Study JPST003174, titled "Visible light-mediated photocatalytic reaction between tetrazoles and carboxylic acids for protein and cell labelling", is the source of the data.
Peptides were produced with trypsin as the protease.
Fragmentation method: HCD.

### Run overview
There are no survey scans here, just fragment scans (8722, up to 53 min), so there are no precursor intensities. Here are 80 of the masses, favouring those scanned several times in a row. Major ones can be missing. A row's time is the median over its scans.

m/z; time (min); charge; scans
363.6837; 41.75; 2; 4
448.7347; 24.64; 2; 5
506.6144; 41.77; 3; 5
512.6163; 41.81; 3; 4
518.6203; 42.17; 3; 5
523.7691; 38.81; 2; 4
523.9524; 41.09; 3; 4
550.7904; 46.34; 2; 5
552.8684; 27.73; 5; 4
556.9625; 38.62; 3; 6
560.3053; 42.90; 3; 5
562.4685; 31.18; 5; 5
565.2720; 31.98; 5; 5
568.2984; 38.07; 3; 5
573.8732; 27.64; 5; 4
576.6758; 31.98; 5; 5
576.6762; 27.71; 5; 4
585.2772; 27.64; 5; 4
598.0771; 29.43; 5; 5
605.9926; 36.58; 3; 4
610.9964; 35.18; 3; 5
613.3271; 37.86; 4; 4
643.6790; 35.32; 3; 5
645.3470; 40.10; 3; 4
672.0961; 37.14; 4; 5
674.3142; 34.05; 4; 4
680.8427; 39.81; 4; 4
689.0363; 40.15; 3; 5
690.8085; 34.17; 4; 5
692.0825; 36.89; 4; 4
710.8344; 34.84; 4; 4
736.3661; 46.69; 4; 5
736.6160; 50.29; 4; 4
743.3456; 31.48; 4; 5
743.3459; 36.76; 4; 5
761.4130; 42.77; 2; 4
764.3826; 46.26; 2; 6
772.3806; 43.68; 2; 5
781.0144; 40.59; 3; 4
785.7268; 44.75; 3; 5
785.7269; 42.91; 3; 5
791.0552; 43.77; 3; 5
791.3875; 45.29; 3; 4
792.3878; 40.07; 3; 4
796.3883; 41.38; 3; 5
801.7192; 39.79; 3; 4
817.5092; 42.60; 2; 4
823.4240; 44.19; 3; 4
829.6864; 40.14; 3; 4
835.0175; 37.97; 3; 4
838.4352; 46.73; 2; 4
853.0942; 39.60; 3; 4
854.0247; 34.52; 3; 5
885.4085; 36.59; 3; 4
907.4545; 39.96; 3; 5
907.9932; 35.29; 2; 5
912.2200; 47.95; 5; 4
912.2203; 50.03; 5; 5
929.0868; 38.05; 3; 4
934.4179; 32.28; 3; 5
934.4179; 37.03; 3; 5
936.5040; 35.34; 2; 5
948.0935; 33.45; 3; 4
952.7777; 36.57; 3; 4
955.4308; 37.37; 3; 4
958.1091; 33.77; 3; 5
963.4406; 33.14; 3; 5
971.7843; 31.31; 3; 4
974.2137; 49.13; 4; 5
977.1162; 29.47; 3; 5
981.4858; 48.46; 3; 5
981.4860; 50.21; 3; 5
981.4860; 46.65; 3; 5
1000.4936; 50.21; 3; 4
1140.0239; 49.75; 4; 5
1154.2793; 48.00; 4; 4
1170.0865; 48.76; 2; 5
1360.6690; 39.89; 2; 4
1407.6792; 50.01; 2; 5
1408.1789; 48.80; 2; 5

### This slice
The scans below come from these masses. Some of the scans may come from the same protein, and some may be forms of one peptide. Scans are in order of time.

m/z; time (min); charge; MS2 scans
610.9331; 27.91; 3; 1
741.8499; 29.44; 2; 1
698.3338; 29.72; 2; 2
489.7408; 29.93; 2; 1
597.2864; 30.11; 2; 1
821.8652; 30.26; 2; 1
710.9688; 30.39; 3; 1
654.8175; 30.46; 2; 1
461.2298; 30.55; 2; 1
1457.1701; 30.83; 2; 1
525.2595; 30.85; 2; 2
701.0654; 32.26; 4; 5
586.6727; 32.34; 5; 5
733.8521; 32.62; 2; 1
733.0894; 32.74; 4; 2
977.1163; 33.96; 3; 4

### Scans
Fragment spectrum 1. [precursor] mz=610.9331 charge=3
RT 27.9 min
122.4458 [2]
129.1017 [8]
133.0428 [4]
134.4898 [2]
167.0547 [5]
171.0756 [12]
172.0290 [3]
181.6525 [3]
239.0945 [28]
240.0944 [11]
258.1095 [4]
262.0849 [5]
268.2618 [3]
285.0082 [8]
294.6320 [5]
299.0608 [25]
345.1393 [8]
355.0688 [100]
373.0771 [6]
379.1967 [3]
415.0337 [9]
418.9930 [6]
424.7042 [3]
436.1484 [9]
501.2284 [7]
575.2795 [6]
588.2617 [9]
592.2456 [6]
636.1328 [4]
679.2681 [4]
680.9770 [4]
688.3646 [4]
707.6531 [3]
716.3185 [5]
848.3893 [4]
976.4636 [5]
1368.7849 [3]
Leading candidate: IKDAM[+15.9949]IC[+57.0215]AGASGVSSC[+57.0215]MG, 60%
Matched peaks: 133.0428 -> imm C(cam) | 424.7042 -> b_7++ | 575.2795 -> b_5 | 688.3646 -> b_6 | 848.3893 -> b_7 | 976.4636 -> b_9

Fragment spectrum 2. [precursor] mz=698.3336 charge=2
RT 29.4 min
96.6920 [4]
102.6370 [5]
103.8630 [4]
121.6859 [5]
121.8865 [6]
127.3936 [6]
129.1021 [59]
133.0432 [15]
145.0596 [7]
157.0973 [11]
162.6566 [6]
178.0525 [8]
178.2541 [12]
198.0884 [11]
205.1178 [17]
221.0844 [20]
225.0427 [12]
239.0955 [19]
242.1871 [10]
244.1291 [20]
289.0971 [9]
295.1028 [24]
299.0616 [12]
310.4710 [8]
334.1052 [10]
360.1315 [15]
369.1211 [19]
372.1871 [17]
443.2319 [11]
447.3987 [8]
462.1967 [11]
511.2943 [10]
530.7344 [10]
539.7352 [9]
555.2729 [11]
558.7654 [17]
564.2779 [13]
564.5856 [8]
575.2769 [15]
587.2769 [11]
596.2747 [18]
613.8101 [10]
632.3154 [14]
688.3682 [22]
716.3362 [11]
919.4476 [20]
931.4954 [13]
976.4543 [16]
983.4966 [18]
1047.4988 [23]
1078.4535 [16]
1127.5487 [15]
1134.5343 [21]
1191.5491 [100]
Leading candidate: IKDAM[+15.9949]IC[+57.0215]AGASGVS, 98%
Matched peaks: 133.0432 -> imm C(cam) | 205.1178 -> y_2 | 242.1871 -> b_2 | 244.1291 -> y_3-H2O | 289.0971 -> int C[+57.0215]AG | 334.1052 -> int DAM[+15.9949] | 360.1315 -> int C[+57.0215]AGA | 558.7654 -> b_11-H2O++ | 575.2769 -> b_5 | 587.2769 -> b_12-H2O++ | 596.2747 -> b_12++ | 688.3682 -> b_6 | 919.4476 -> b_8 | 976.4543 -> b_9 | 983.4966 -> b_10-CH4SO | 1047.4988 -> b_10 | 1127.5487 -> b_12-CH4SO | 1134.5343 -> b_11 | 1191.5491 -> b_12

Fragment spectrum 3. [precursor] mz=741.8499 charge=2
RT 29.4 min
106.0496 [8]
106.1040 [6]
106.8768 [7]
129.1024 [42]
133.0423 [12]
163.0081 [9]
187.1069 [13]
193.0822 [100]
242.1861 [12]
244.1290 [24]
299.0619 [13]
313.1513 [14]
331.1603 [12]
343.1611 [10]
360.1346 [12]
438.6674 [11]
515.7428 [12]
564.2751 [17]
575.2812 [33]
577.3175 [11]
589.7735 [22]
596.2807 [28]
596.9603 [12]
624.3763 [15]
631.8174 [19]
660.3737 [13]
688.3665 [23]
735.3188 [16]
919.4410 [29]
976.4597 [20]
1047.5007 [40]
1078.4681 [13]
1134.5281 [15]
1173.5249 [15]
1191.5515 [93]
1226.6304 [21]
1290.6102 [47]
Compared with scan 2, the neutral mass is about 87.03 Da heavier. Shared peaks include that scan's b_5, b_6, b_8, b_9, b_10, b_11, b_12 and b_12++.
Leading candidate: IKDAM[+15.9949]IC[+57.0215]AGASGVSS, 98%
Matched peaks: 106.0496 -> y_1 | 133.0423 -> imm C(cam) | 187.1069 -> int VS | 193.0822 -> y_2 | 242.1861 -> b_2 | 244.1290 -> int KD | 331.1603 -> y_4-H2O | 360.1346 -> int C[+57.0215]AGA | 515.7428 -> b_10-NH3++ | 575.2812 -> b_5 | 596.2807 -> b_12++ | 624.3763 -> b_6-CH4SO | 660.3737 -> a_6 | 688.3665 -> b_6 | 919.4410 -> b_8 | 976.4597 -> b_9 | 1047.5007 -> b_10 | 1134.5281 -> b_11 | 1173.5249 -> b_12-H2O | 1191.5515 -> b_12 | 1290.6102 -> b_13

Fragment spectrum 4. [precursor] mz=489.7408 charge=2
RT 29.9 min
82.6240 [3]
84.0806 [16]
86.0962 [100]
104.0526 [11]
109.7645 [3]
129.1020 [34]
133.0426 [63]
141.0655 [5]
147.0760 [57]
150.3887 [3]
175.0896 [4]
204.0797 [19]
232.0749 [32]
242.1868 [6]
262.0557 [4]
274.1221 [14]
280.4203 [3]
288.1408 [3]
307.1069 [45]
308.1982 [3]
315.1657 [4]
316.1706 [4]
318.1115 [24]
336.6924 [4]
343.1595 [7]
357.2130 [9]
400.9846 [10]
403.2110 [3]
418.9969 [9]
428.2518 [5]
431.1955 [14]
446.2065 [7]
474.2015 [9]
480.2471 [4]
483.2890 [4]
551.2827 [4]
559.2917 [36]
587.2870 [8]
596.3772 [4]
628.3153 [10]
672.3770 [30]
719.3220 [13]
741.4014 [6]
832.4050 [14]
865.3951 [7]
Leading candidate: IKDAMIC[+57.0215]AG, 99%
Matched peaks: 84.0806 -> imm K-NH3 | 86.0962 -> imm L/I | 104.0526 -> imm M | 133.0426 -> imm C(cam) | 147.0760 -> y_2 | 204.0797 -> int C[+57.0215]A-CO | 232.0749 -> int C[+57.0215]A | 242.1868 -> b_2 | 274.1221 -> int IC[+57.0215] | 307.1069 -> y_3 | 315.1657 -> int KDA | 316.1706 -> int AMI | 318.1115 -> int DAM | 336.6924 -> b_6++ | 357.2130 -> b_3 | 428.2518 -> b_4 | 431.1955 -> int DAMI | 446.2065 -> int KDAM | 559.2917 -> b_5 | 672.3770 -> b_6 | 832.4050 -> b_7 | 865.3951 -> y_8

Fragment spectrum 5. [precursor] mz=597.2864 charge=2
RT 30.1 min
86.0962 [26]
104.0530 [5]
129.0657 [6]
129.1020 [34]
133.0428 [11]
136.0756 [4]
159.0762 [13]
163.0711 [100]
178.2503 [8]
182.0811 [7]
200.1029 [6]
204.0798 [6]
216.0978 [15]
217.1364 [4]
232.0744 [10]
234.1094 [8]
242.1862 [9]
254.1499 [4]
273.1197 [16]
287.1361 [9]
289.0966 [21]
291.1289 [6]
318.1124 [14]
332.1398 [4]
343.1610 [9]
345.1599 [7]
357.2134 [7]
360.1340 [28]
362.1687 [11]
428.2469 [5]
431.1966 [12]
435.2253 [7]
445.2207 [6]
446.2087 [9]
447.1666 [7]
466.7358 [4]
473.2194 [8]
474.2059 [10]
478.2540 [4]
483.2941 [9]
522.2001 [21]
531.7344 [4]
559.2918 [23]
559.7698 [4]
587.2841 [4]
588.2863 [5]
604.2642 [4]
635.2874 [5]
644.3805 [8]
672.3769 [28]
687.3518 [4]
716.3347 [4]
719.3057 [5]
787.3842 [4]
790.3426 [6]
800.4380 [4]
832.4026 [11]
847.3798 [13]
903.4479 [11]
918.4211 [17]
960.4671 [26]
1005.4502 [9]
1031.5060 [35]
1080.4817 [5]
Relative to scan 4, this peptide measures about 215.09 Da heavier. Shared peaks include that scan's b_2, b_3, b_4, b_5, b_6 and b_7. Moved by the same mass: that scan's y_2 to 362.1687 (y_5 here), y_3 to 522.2001 (y_6 here), y_8 to 1080.4817 (y_11 here).
Leading candidate: IKDAMIC[+57.0215]AGASG, 99%
Matched peaks: 86.0962 -> imm L/I | 104.0530 -> imm M | 129.0657 -> int AG | 133.0428 -> imm C(cam) | 159.0762 -> int AS | 163.0711 -> y_2 | 200.1029 -> int AGA | 204.0798 -> int C[+57.0215]A-CO | 216.0978 -> y_3-H2O | 232.0744 -> int C[+57.0215]A | 234.1094 -> y_3 | 242.1862 -> b_2 | 273.1197 -> y_4-H2O | 287.1361 -> int AGAS | 289.0966 -> int C[+57.0215]AG | 291.1289 -> y_4 | 318.1124 -> int DAM | 345.1599 -> int IC[+57.0215]A | 357.2134 -> b_3 | 360.1340 -> int C[+57.0215]AGA | 362.1687 -> y_5 | 428.2469 -> b_4 | 431.1966 -> int DAMI | 446.2087 -> int KDAM | 522.2001 -> y_6 | 531.7344 -> y_11-H2O++ | 559.2918 -> b_5 | 559.7698 -> b_11++ | 588.2863 -> prec-H2O++ | 635.2874 -> y_7 | 644.3805 -> a_6 | 672.3769 -> b_6 | 832.4026 -> b_7 | 903.4479 -> b_8 | 960.4671 -> b_9 | 1031.5060 -> b_10 | 1080.4817 -> y_11

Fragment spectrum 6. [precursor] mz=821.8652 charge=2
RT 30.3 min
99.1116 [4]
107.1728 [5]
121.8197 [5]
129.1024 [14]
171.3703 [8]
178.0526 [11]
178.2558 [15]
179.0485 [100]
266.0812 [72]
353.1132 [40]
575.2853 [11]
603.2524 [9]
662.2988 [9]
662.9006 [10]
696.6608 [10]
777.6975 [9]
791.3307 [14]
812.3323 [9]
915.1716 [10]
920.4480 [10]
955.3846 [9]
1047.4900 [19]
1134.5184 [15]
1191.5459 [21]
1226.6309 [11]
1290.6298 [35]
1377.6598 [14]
Against scan 3, the neutral mass is about 160.03 Da heavier. Shared peaks include scan 3's b_5, b_10, b_11, b_12 and b_13. Shifted by that mass: scan 3's y_1 to 266.0812 (y_2 here), y_2 to 353.1132 (y_3 here).
Leading candidate: IKDAM[+15.9949]IC[+57.0215]AGASGVSSC[+57.0215], 90%
Matched peaks: 179.0485 -> y_1 | 266.0812 -> y_2 | 353.1132 -> y_3 | 575.2853 -> b_5 | 1047.4900 -> b_10 | 1134.5184 -> b_11 | 1191.5459 -> b_12 | 1290.6298 -> b_13 | 1377.6598 -> b_14

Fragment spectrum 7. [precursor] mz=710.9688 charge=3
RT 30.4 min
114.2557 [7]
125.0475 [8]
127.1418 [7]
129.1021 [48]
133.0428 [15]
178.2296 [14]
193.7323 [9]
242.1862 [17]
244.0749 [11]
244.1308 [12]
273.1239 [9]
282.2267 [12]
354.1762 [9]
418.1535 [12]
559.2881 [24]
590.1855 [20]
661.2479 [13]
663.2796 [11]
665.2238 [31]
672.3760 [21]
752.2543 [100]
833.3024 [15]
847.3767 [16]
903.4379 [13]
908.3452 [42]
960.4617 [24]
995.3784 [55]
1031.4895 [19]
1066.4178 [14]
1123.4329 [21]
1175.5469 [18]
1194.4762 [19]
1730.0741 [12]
Compared with scan 5, this peptide measures about 937.33 Da heavier. The peaks in common include scan 5's b_2, b_5, b_6, b_8, b_9 and b_10.
Leading candidate: IKDAMIC[+57.0215]AGASGVSSC[+57.0215]MGDSGG, 90%
Matched peaks: 133.0428 -> imm C(cam) | 242.1862 -> b_2 | 559.2881 -> b_5 | 672.3760 -> b_6 | 903.4379 -> b_8 | 960.4617 -> b_9 | 1031.4895 -> b_10 | 1175.5469 -> b_12

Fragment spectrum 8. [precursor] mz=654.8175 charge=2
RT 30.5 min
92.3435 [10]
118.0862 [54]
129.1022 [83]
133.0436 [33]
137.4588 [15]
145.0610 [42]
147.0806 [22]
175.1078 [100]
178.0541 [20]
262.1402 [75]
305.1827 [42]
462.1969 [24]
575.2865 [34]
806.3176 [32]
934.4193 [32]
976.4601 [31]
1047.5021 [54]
Compared with scan 2, this peptide measures about 87.03 Da lighter. Shared peaks include that scan's b_5, b_9 and b_10. Moved by the same mass: that scan's y_2 to 118.0862 (y_1 here).
Leading candidate: IKDAM[+15.9949]IC[+57.0215]AGASGV, 90%
Matched peaks: 118.0862 -> y_1 | 133.0436 -> imm C(cam) | 145.0610 -> int SG | 175.1078 -> y_2 | 262.1402 -> y_3 | 575.2865 -> b_5 | 934.4193 -> y_10-H2O | 976.4601 -> b_9 | 1047.5021 -> b_10

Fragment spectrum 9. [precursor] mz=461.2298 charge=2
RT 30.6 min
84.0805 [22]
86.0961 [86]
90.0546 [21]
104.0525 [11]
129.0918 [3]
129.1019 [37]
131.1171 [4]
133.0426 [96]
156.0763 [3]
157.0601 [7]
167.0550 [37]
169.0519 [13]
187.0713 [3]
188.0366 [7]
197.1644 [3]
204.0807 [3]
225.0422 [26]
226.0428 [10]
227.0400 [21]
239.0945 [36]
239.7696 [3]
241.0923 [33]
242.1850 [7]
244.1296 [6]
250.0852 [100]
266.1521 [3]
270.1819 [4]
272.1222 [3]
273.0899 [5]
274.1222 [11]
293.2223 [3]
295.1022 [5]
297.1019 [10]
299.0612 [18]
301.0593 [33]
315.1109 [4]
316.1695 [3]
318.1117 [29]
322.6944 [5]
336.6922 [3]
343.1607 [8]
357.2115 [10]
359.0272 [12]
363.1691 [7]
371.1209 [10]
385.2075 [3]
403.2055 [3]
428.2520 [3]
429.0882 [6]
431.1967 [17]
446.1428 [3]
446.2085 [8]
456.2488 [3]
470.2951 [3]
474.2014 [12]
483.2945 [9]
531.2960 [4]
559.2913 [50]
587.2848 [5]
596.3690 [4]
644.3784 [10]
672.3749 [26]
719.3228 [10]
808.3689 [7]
Against scan 4, the neutral mass is about 57.02 Da lighter. Shared peaks include scan 4's b_2, b_3, b_4, b_5, b_6 and b_6++. Moved by the same mass: scan 4's y_2 to 90.0546 (y_1 here), y_3 to 250.0852 (y_2 here), y_8 to 808.3689 (y_7 here).
Leading candidate: IKDAMIC[+57.0215]A, 99%
Matched peaks: 84.0805 -> imm K-NH3 | 86.0961 -> imm L/I | 90.0546 -> y_1 | 104.0525 -> imm M | 133.0426 -> imm C(cam) | 242.1850 -> b_2 | 250.0852 -> y_2 | 316.1695 -> int AMI | 318.1117 -> int DAM | 336.6922 -> b_6++ | 357.2115 -> b_3 | 363.1691 -> y_3 | 428.2520 -> b_4 | 431.1967 -> int DAMI | 446.2085 -> int KDAM | 531.2960 -> a_5 | 559.2913 -> b_5 | 644.3784 -> a_6 | 672.3749 -> b_6 | 808.3689 -> y_7

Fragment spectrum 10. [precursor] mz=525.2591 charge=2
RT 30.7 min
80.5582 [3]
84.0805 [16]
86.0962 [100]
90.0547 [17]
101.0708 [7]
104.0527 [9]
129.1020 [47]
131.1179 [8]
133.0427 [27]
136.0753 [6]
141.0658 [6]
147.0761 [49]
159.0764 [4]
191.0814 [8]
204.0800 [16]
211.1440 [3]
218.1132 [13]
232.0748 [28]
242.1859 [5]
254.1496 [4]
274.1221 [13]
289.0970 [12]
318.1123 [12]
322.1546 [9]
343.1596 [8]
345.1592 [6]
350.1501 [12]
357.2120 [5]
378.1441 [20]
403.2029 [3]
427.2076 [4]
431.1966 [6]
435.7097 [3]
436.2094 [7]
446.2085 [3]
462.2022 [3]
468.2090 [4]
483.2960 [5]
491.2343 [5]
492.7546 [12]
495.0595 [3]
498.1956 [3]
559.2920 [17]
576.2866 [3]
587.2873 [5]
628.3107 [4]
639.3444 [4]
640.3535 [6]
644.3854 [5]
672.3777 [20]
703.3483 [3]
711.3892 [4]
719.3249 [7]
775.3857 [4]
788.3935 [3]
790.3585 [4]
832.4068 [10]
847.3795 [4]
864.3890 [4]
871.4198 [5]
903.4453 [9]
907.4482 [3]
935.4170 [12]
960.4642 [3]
Compared with scan 4, the neutral mass is about 71.04 Da heavier. The peaks in common include scan 4's b_2, b_3, b_5, b_6 and b_7. Moved by the same mass: that scan's y_2 to 218.1132 (y_3 here), y_3 to 378.1441 (y_4 here).
Leading candidate: IKDAMIC[+57.0215]AGA, 99%
Matched peaks: 84.0805 -> imm K-NH3 | 86.0962 -> imm L/I | 90.0547 -> y_1 | 104.0527 -> imm M | 133.0427 -> imm C(cam) | 147.0761 -> y_2 | 204.0800 -> int C[+57.0215]A-CO | 218.1132 -> y_3 | 232.0748 -> int C[+57.0215]A | 242.1859 -> b_2 | 274.1221 -> int IC[+57.0215] | 289.0970 -> int C[+57.0215]AG | 318.1123 -> int DAM | 345.1592 -> int IC[+57.0215]A | 357.2120 -> b_3 | 378.1441 -> y_4 | 431.1966 -> int DAMI | 446.2085 -> int KDAM | 491.2343 -> y_5 | 559.2920 -> b_5 | 672.3777 -> b_6 | 832.4068 -> b_7 | 903.4453 -> b_8 | 960.4642 -> b_9

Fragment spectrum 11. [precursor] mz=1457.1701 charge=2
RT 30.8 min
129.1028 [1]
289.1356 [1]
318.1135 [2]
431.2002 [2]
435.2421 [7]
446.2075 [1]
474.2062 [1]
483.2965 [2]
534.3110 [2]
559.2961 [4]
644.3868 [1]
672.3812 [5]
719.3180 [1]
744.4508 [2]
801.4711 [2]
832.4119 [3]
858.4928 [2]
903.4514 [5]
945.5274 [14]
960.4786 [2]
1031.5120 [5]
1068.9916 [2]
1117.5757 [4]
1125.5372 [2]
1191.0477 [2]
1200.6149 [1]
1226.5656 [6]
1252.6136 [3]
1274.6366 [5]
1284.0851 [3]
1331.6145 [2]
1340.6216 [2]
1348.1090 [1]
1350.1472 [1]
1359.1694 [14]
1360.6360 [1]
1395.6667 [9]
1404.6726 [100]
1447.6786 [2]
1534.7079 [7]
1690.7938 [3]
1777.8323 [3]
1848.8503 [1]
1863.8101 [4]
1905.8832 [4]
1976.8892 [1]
Leading candidate: unidentified

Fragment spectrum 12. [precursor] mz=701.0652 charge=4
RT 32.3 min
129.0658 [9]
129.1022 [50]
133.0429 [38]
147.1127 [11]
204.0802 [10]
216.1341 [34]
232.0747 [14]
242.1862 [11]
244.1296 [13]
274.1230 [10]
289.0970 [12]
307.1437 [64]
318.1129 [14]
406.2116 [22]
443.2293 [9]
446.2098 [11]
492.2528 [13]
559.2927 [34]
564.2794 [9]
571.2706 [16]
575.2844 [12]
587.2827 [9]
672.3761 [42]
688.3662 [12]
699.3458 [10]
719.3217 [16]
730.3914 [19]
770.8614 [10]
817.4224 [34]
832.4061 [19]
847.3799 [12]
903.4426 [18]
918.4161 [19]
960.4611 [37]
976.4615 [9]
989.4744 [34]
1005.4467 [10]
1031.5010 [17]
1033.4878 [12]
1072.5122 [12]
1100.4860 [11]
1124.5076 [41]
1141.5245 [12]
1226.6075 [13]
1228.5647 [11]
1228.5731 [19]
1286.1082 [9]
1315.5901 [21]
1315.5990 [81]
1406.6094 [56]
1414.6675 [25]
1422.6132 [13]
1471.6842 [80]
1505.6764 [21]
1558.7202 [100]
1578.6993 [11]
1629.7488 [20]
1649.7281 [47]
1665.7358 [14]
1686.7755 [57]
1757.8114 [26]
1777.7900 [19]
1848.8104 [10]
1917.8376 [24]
Leading candidate: none found

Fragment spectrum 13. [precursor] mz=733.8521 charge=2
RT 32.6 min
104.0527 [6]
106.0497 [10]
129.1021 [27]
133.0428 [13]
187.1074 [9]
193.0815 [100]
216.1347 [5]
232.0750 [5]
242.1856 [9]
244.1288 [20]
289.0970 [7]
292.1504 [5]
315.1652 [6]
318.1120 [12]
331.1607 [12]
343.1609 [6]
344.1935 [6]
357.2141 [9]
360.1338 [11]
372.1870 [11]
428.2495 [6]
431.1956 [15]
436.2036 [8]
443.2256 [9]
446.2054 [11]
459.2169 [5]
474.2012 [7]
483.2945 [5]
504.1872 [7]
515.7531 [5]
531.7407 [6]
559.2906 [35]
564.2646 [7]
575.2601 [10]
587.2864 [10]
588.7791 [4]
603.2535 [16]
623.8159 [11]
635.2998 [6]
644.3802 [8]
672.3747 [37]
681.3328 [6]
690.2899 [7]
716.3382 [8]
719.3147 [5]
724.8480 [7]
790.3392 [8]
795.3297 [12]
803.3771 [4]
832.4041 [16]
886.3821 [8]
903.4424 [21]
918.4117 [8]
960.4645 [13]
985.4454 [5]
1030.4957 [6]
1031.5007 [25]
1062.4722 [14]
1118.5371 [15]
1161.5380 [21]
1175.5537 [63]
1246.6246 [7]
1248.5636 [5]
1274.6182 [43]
Compared with scan 3, this peptide measures about 16.00 Da lighter. The peaks in common include scan 3's b_2, y_1 and y_2. Shifted by that mass: that scan's b_5 to 559.2906, b_6 to 672.3747, b_8 to 903.4424, b_9 to 960.4645, b_10 to 1031.5007.
Leading candidate: IKDAMIC[+57.0215]AGASGVSS, 99%
Matched peaks: 104.0527 -> imm M | 106.0497 -> y_1 | 133.0428 -> imm C(cam) | 187.1074 -> int VS | 193.0815 -> y_2 | 216.1347 -> int KD-CO | 232.0750 -> int C[+57.0215]A | 242.1856 -> b_2 | 244.1288 -> int KD | 289.0970 -> int C[+57.0215]AG | 292.1504 -> y_3 | 315.1652 -> int KDA | 318.1120 -> int DAM | 331.1607 -> y_4-H2O | 357.2141 -> b_3 | 360.1338 -> int C[+57.0215]AGA | 428.2495 -> b_4 | 431.1956 -> int DAMI | 436.2036 -> y_5 | 446.2054 -> int KDAM | 559.2906 -> b_5 | 564.2646 -> y_7 | 635.2998 -> y_8 | 644.3802 -> a_6 | 672.3747 -> b_6 | 681.3328 -> b_14++ | 724.8480 -> prec-H2O++ | 795.3297 -> y_9 | 832.4041 -> b_7 | 903.4424 -> b_8 | 960.4645 -> b_9 | 1031.5007 -> b_10 | 1118.5371 -> b_11 | 1175.5537 -> b_12 | 1246.6246 -> a_13 | 1274.6182 -> b_13

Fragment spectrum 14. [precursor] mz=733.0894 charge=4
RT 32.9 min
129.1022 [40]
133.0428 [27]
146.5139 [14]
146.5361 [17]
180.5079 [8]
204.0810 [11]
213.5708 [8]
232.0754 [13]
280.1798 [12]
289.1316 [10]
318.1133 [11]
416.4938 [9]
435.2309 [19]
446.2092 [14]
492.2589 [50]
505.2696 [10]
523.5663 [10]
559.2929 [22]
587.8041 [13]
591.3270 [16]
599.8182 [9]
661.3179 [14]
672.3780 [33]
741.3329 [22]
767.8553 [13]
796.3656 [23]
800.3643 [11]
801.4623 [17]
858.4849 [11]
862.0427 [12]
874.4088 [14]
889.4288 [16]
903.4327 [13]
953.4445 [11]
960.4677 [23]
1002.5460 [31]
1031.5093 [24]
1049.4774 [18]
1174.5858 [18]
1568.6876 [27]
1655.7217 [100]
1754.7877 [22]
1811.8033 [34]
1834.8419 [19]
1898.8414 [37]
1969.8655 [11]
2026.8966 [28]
Against scan 7, the neutral mass is about 798.44 Da heavier. The peaks in common include that scan's b_5, b_6, b_8, b_9 and b_10.
Leading candidate: IKDAMIC[+57.0215]AGASGVSSC[+57.0215]M[+15.9949]GDSGGPLVC[+57.0215]K[+57.0215]K, 75%
Matched peaks: 129.1022 -> y_1-H2O | 133.0428 -> imm C(cam) | 204.0810 -> int C[+57.0215]A-CO | 232.0754 -> int C[+57.0215]A | 318.1133 -> int DAM | 446.2092 -> int KDAM | 492.2589 -> y_3 | 523.5663 -> y_14+++ | 559.2929 -> b_5 | 587.8041 -> y_11++ | 591.3270 -> y_4 | 661.3179 -> y_12++ | 672.3780 -> b_6 | 741.3329 -> y_13++ | 801.4623 -> y_6 | 858.4849 -> y_7 | 903.4327 -> b_8 | 960.4677 -> b_9 | 1002.5460 -> y_9 | 1031.5093 -> b_10 | 1049.4774 -> y_21++ | 1174.5858 -> y_11 | 1568.6876 -> y_14 | 1655.7217 -> y_15 | 1754.7877 -> y_16 | 1811.8033 -> y_17 | 1834.8419 -> y_18-CH4SO | 1898.8414 -> y_18 | 1969.8655 -> y_19 | 2026.8966 -> y_20

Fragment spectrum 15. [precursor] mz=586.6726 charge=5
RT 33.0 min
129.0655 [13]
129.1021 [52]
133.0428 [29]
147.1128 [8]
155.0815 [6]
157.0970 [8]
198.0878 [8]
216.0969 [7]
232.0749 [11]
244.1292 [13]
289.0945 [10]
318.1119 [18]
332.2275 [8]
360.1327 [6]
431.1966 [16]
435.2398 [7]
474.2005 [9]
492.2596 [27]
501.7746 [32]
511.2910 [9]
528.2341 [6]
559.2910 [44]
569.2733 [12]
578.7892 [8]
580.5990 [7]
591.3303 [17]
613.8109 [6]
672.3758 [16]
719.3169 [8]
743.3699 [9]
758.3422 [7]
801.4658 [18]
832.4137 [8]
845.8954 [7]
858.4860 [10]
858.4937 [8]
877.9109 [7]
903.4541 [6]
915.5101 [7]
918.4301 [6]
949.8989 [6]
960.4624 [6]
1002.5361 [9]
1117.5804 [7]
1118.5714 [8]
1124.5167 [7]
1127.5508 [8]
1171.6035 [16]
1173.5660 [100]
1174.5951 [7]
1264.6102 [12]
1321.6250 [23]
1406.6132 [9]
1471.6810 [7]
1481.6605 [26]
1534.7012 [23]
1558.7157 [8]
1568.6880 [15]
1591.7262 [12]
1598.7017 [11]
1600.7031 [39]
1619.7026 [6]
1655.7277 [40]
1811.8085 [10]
Compared with scan 7, this peptide measures about 798.44 Da heavier. Shared peaks include scan 7's b_5, b_6, b_8 and b_9.
Leading candidate: IKDAMIC[+57.0215]AGASGVSSC[+57.0215]M[+15.9949]GDSGGPLVC[+57.0215]K[+57.0215]K, 90%
Matched peaks: 129.1021 -> y_1-H2O | 133.0428 -> imm C(cam) | 147.1128 -> y_1 | 198.0878 -> int GAS-H2O | 216.0969 -> int GAS | 244.1292 -> int SGV | 289.0945 -> int C[+57.0215]AG | 318.1119 -> int DAM | 332.2275 -> y_2 | 360.1327 -> int C[+57.0215]AGA | 431.1966 -> int DAMI | 492.2596 -> y_3 | 501.7746 -> y_9++ | 559.2910 -> b_5 | 578.7892 -> y_11-H2O++ | 591.3303 -> y_4 | 672.3758 -> b_6 | 801.4658 -> y_6 | 832.4137 -> b_7 | 858.4860 -> y_7 | 903.4541 -> b_8 | 915.5101 -> y_8 | 960.4624 -> b_9 | 1002.5361 -> y_9 | 1117.5804 -> y_10 | 1174.5951 -> y_11 | 1321.6250 -> y_12 | 1481.6605 -> y_13 | 1568.6880 -> y_14 | 1591.7262 -> y_15-CH4SO | 1655.7277 -> y_15 | 1811.8085 -> y_17

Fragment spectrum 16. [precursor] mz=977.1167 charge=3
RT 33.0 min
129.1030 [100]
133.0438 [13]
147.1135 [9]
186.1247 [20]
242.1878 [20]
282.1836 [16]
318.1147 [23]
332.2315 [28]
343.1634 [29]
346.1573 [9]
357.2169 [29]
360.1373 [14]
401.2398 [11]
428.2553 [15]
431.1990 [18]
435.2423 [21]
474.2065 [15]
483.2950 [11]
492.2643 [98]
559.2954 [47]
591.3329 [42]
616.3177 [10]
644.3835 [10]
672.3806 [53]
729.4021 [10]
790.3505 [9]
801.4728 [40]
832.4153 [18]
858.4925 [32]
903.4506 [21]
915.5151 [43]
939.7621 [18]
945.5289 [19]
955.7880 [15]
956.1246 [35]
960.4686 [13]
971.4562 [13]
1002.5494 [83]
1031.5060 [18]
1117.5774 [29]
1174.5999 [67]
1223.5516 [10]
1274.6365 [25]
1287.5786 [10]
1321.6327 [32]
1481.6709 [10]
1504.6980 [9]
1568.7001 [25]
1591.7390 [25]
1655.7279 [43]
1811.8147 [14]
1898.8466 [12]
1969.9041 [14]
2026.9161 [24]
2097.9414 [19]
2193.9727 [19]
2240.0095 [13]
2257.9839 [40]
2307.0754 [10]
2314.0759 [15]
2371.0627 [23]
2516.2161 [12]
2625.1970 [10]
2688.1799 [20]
Same neutral mass as scan 15, at another charge and at about the same time. The peaks in common include scan 15's y_9, y_10, y_11, y_12, y_13, y_14, y_15 and y_17.
Leading candidate: IKDAMIC[+57.0215]AGASGVSSC[+57.0215]M[+15.9949]GDSGGPLVC[+57.0215]K[+57.0215]K, 90%
Matched peaks: 129.1030 -> y_1-H2O | 133.0438 -> imm C(cam) | 147.1135 -> y_1 | 242.1878 -> b_2 | 318.1147 -> int DAM | 332.2315 -> y_2 | 346.1573 -> int C[+57.0215]K[+57.0215] | 357.2169 -> b_3 | 360.1373 -> int C[+57.0215]AGA | 401.2398 -> y_6++ | 428.2553 -> b_4 | 431.1990 -> int DAMI | 492.2643 -> y_3 | 559.2954 -> b_5 | 591.3329 -> y_4 | 644.3835 -> a_6 | 672.3806 -> b_6 | 801.4728 -> y_6 | 832.4153 -> b_7 | 858.4925 -> y_7 | 903.4506 -> b_8 | 915.5151 -> y_8 | 955.7880 -> prec-CH4SO+++ | 956.1246 -> prec-CH4SO+++ isotope | 960.4686 -> b_9 | 971.4562 -> prec-NH3+++ | 1002.5494 -> y_9 | 1031.5060 -> b_10 | 1117.5774 -> y_10 | 1174.5999 -> y_11 | 1274.6365 -> b_13 | 1321.6327 -> y_12 | 1481.6709 -> y_13 | 1504.6980 -> y_14-CH4SO | 1568.7001 -> y_14 | 1591.7390 -> y_15-CH4SO | 1655.7279 -> y_15 | 1811.8147 -> y_17 | 1898.8466 -> y_18 | 1969.9041 -> y_19 | 2026.9161 -> y_20 | 2097.9414 -> y_21 | 2257.9839 -> y_22 | 2307.0754 -> y_23-CH4SO | 2371.0627 -> y_23 | 2688.1799 -> y_26

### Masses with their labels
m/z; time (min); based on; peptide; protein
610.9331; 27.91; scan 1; IKDAM[+15.9949]IC[+57.0215]AGASGVSSC[+57.0215]MG (uncertain); Chymotrypsinogen A (P00766), if the peptide is right
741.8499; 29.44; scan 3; IKDAM[+15.9949]IC[+57.0215]AGASGVSS; Chymotrypsinogen A (P00766)
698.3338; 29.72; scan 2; IKDAM[+15.9949]IC[+57.0215]AGASGVS; Chymotrypsinogen A (P00766)
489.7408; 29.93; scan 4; IKDAMIC[+57.0215]AG; Chymotrypsinogen A (P00766)
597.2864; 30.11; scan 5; IKDAMIC[+57.0215]AGASG; Chymotrypsinogen A (P00766)
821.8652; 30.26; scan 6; IKDAM[+15.9949]IC[+57.0215]AGASGVSSC[+57.0215]; Chymotrypsinogen A (P00766)
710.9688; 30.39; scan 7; IKDAMIC[+57.0215]AGASGVSSC[+57.0215]MGDSGG; Chymotrypsinogen A (P00766)
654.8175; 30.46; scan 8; IKDAM[+15.9949]IC[+57.0215]AGASGV; Chymotrypsinogen A (P00766)
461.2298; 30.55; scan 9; IKDAMIC[+57.0215]A; Chymotrypsinogen A (P00766)
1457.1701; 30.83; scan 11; unknown; -
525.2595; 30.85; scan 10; IKDAMIC[+57.0215]AGA; Chymotrypsinogen A (P00766)
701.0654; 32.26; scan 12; unknown; -
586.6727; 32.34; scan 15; IKDAMIC[+57.0215]AGASGVSSC[+57.0215]M[+15.9949]GDSGGPLVC[+57.0215]K[+57.0215]K; Chymotrypsinogen A (P00766)
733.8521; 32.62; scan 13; IKDAMIC[+57.0215]AGASGVSS; Chymotrypsinogen A (P00766)
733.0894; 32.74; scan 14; IKDAMIC[+57.0215]AGASGVSSC[+57.0215]M[+15.9949]GDSGGPLVC[+57.0215]K[+57.0215]K (uncertain); Chymotrypsinogen A (P00766), if the peptide is right
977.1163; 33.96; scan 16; IKDAMIC[+57.0215]AGASGVSSC[+57.0215]M[+15.9949]GDSGGPLVC[+57.0215]K[+57.0215]K; Chymotrypsinogen A (P00766)

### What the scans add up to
- Scans 2, 3, 4, 5, 6, 7, 8, 9, 10, 13, 15 and 16: 10 peptides of Chymotrypsinogen A (P00766, Bos taurus). These scans cover residues 176-203 of its 245 residues. Scans 1 and 14 may belong here too.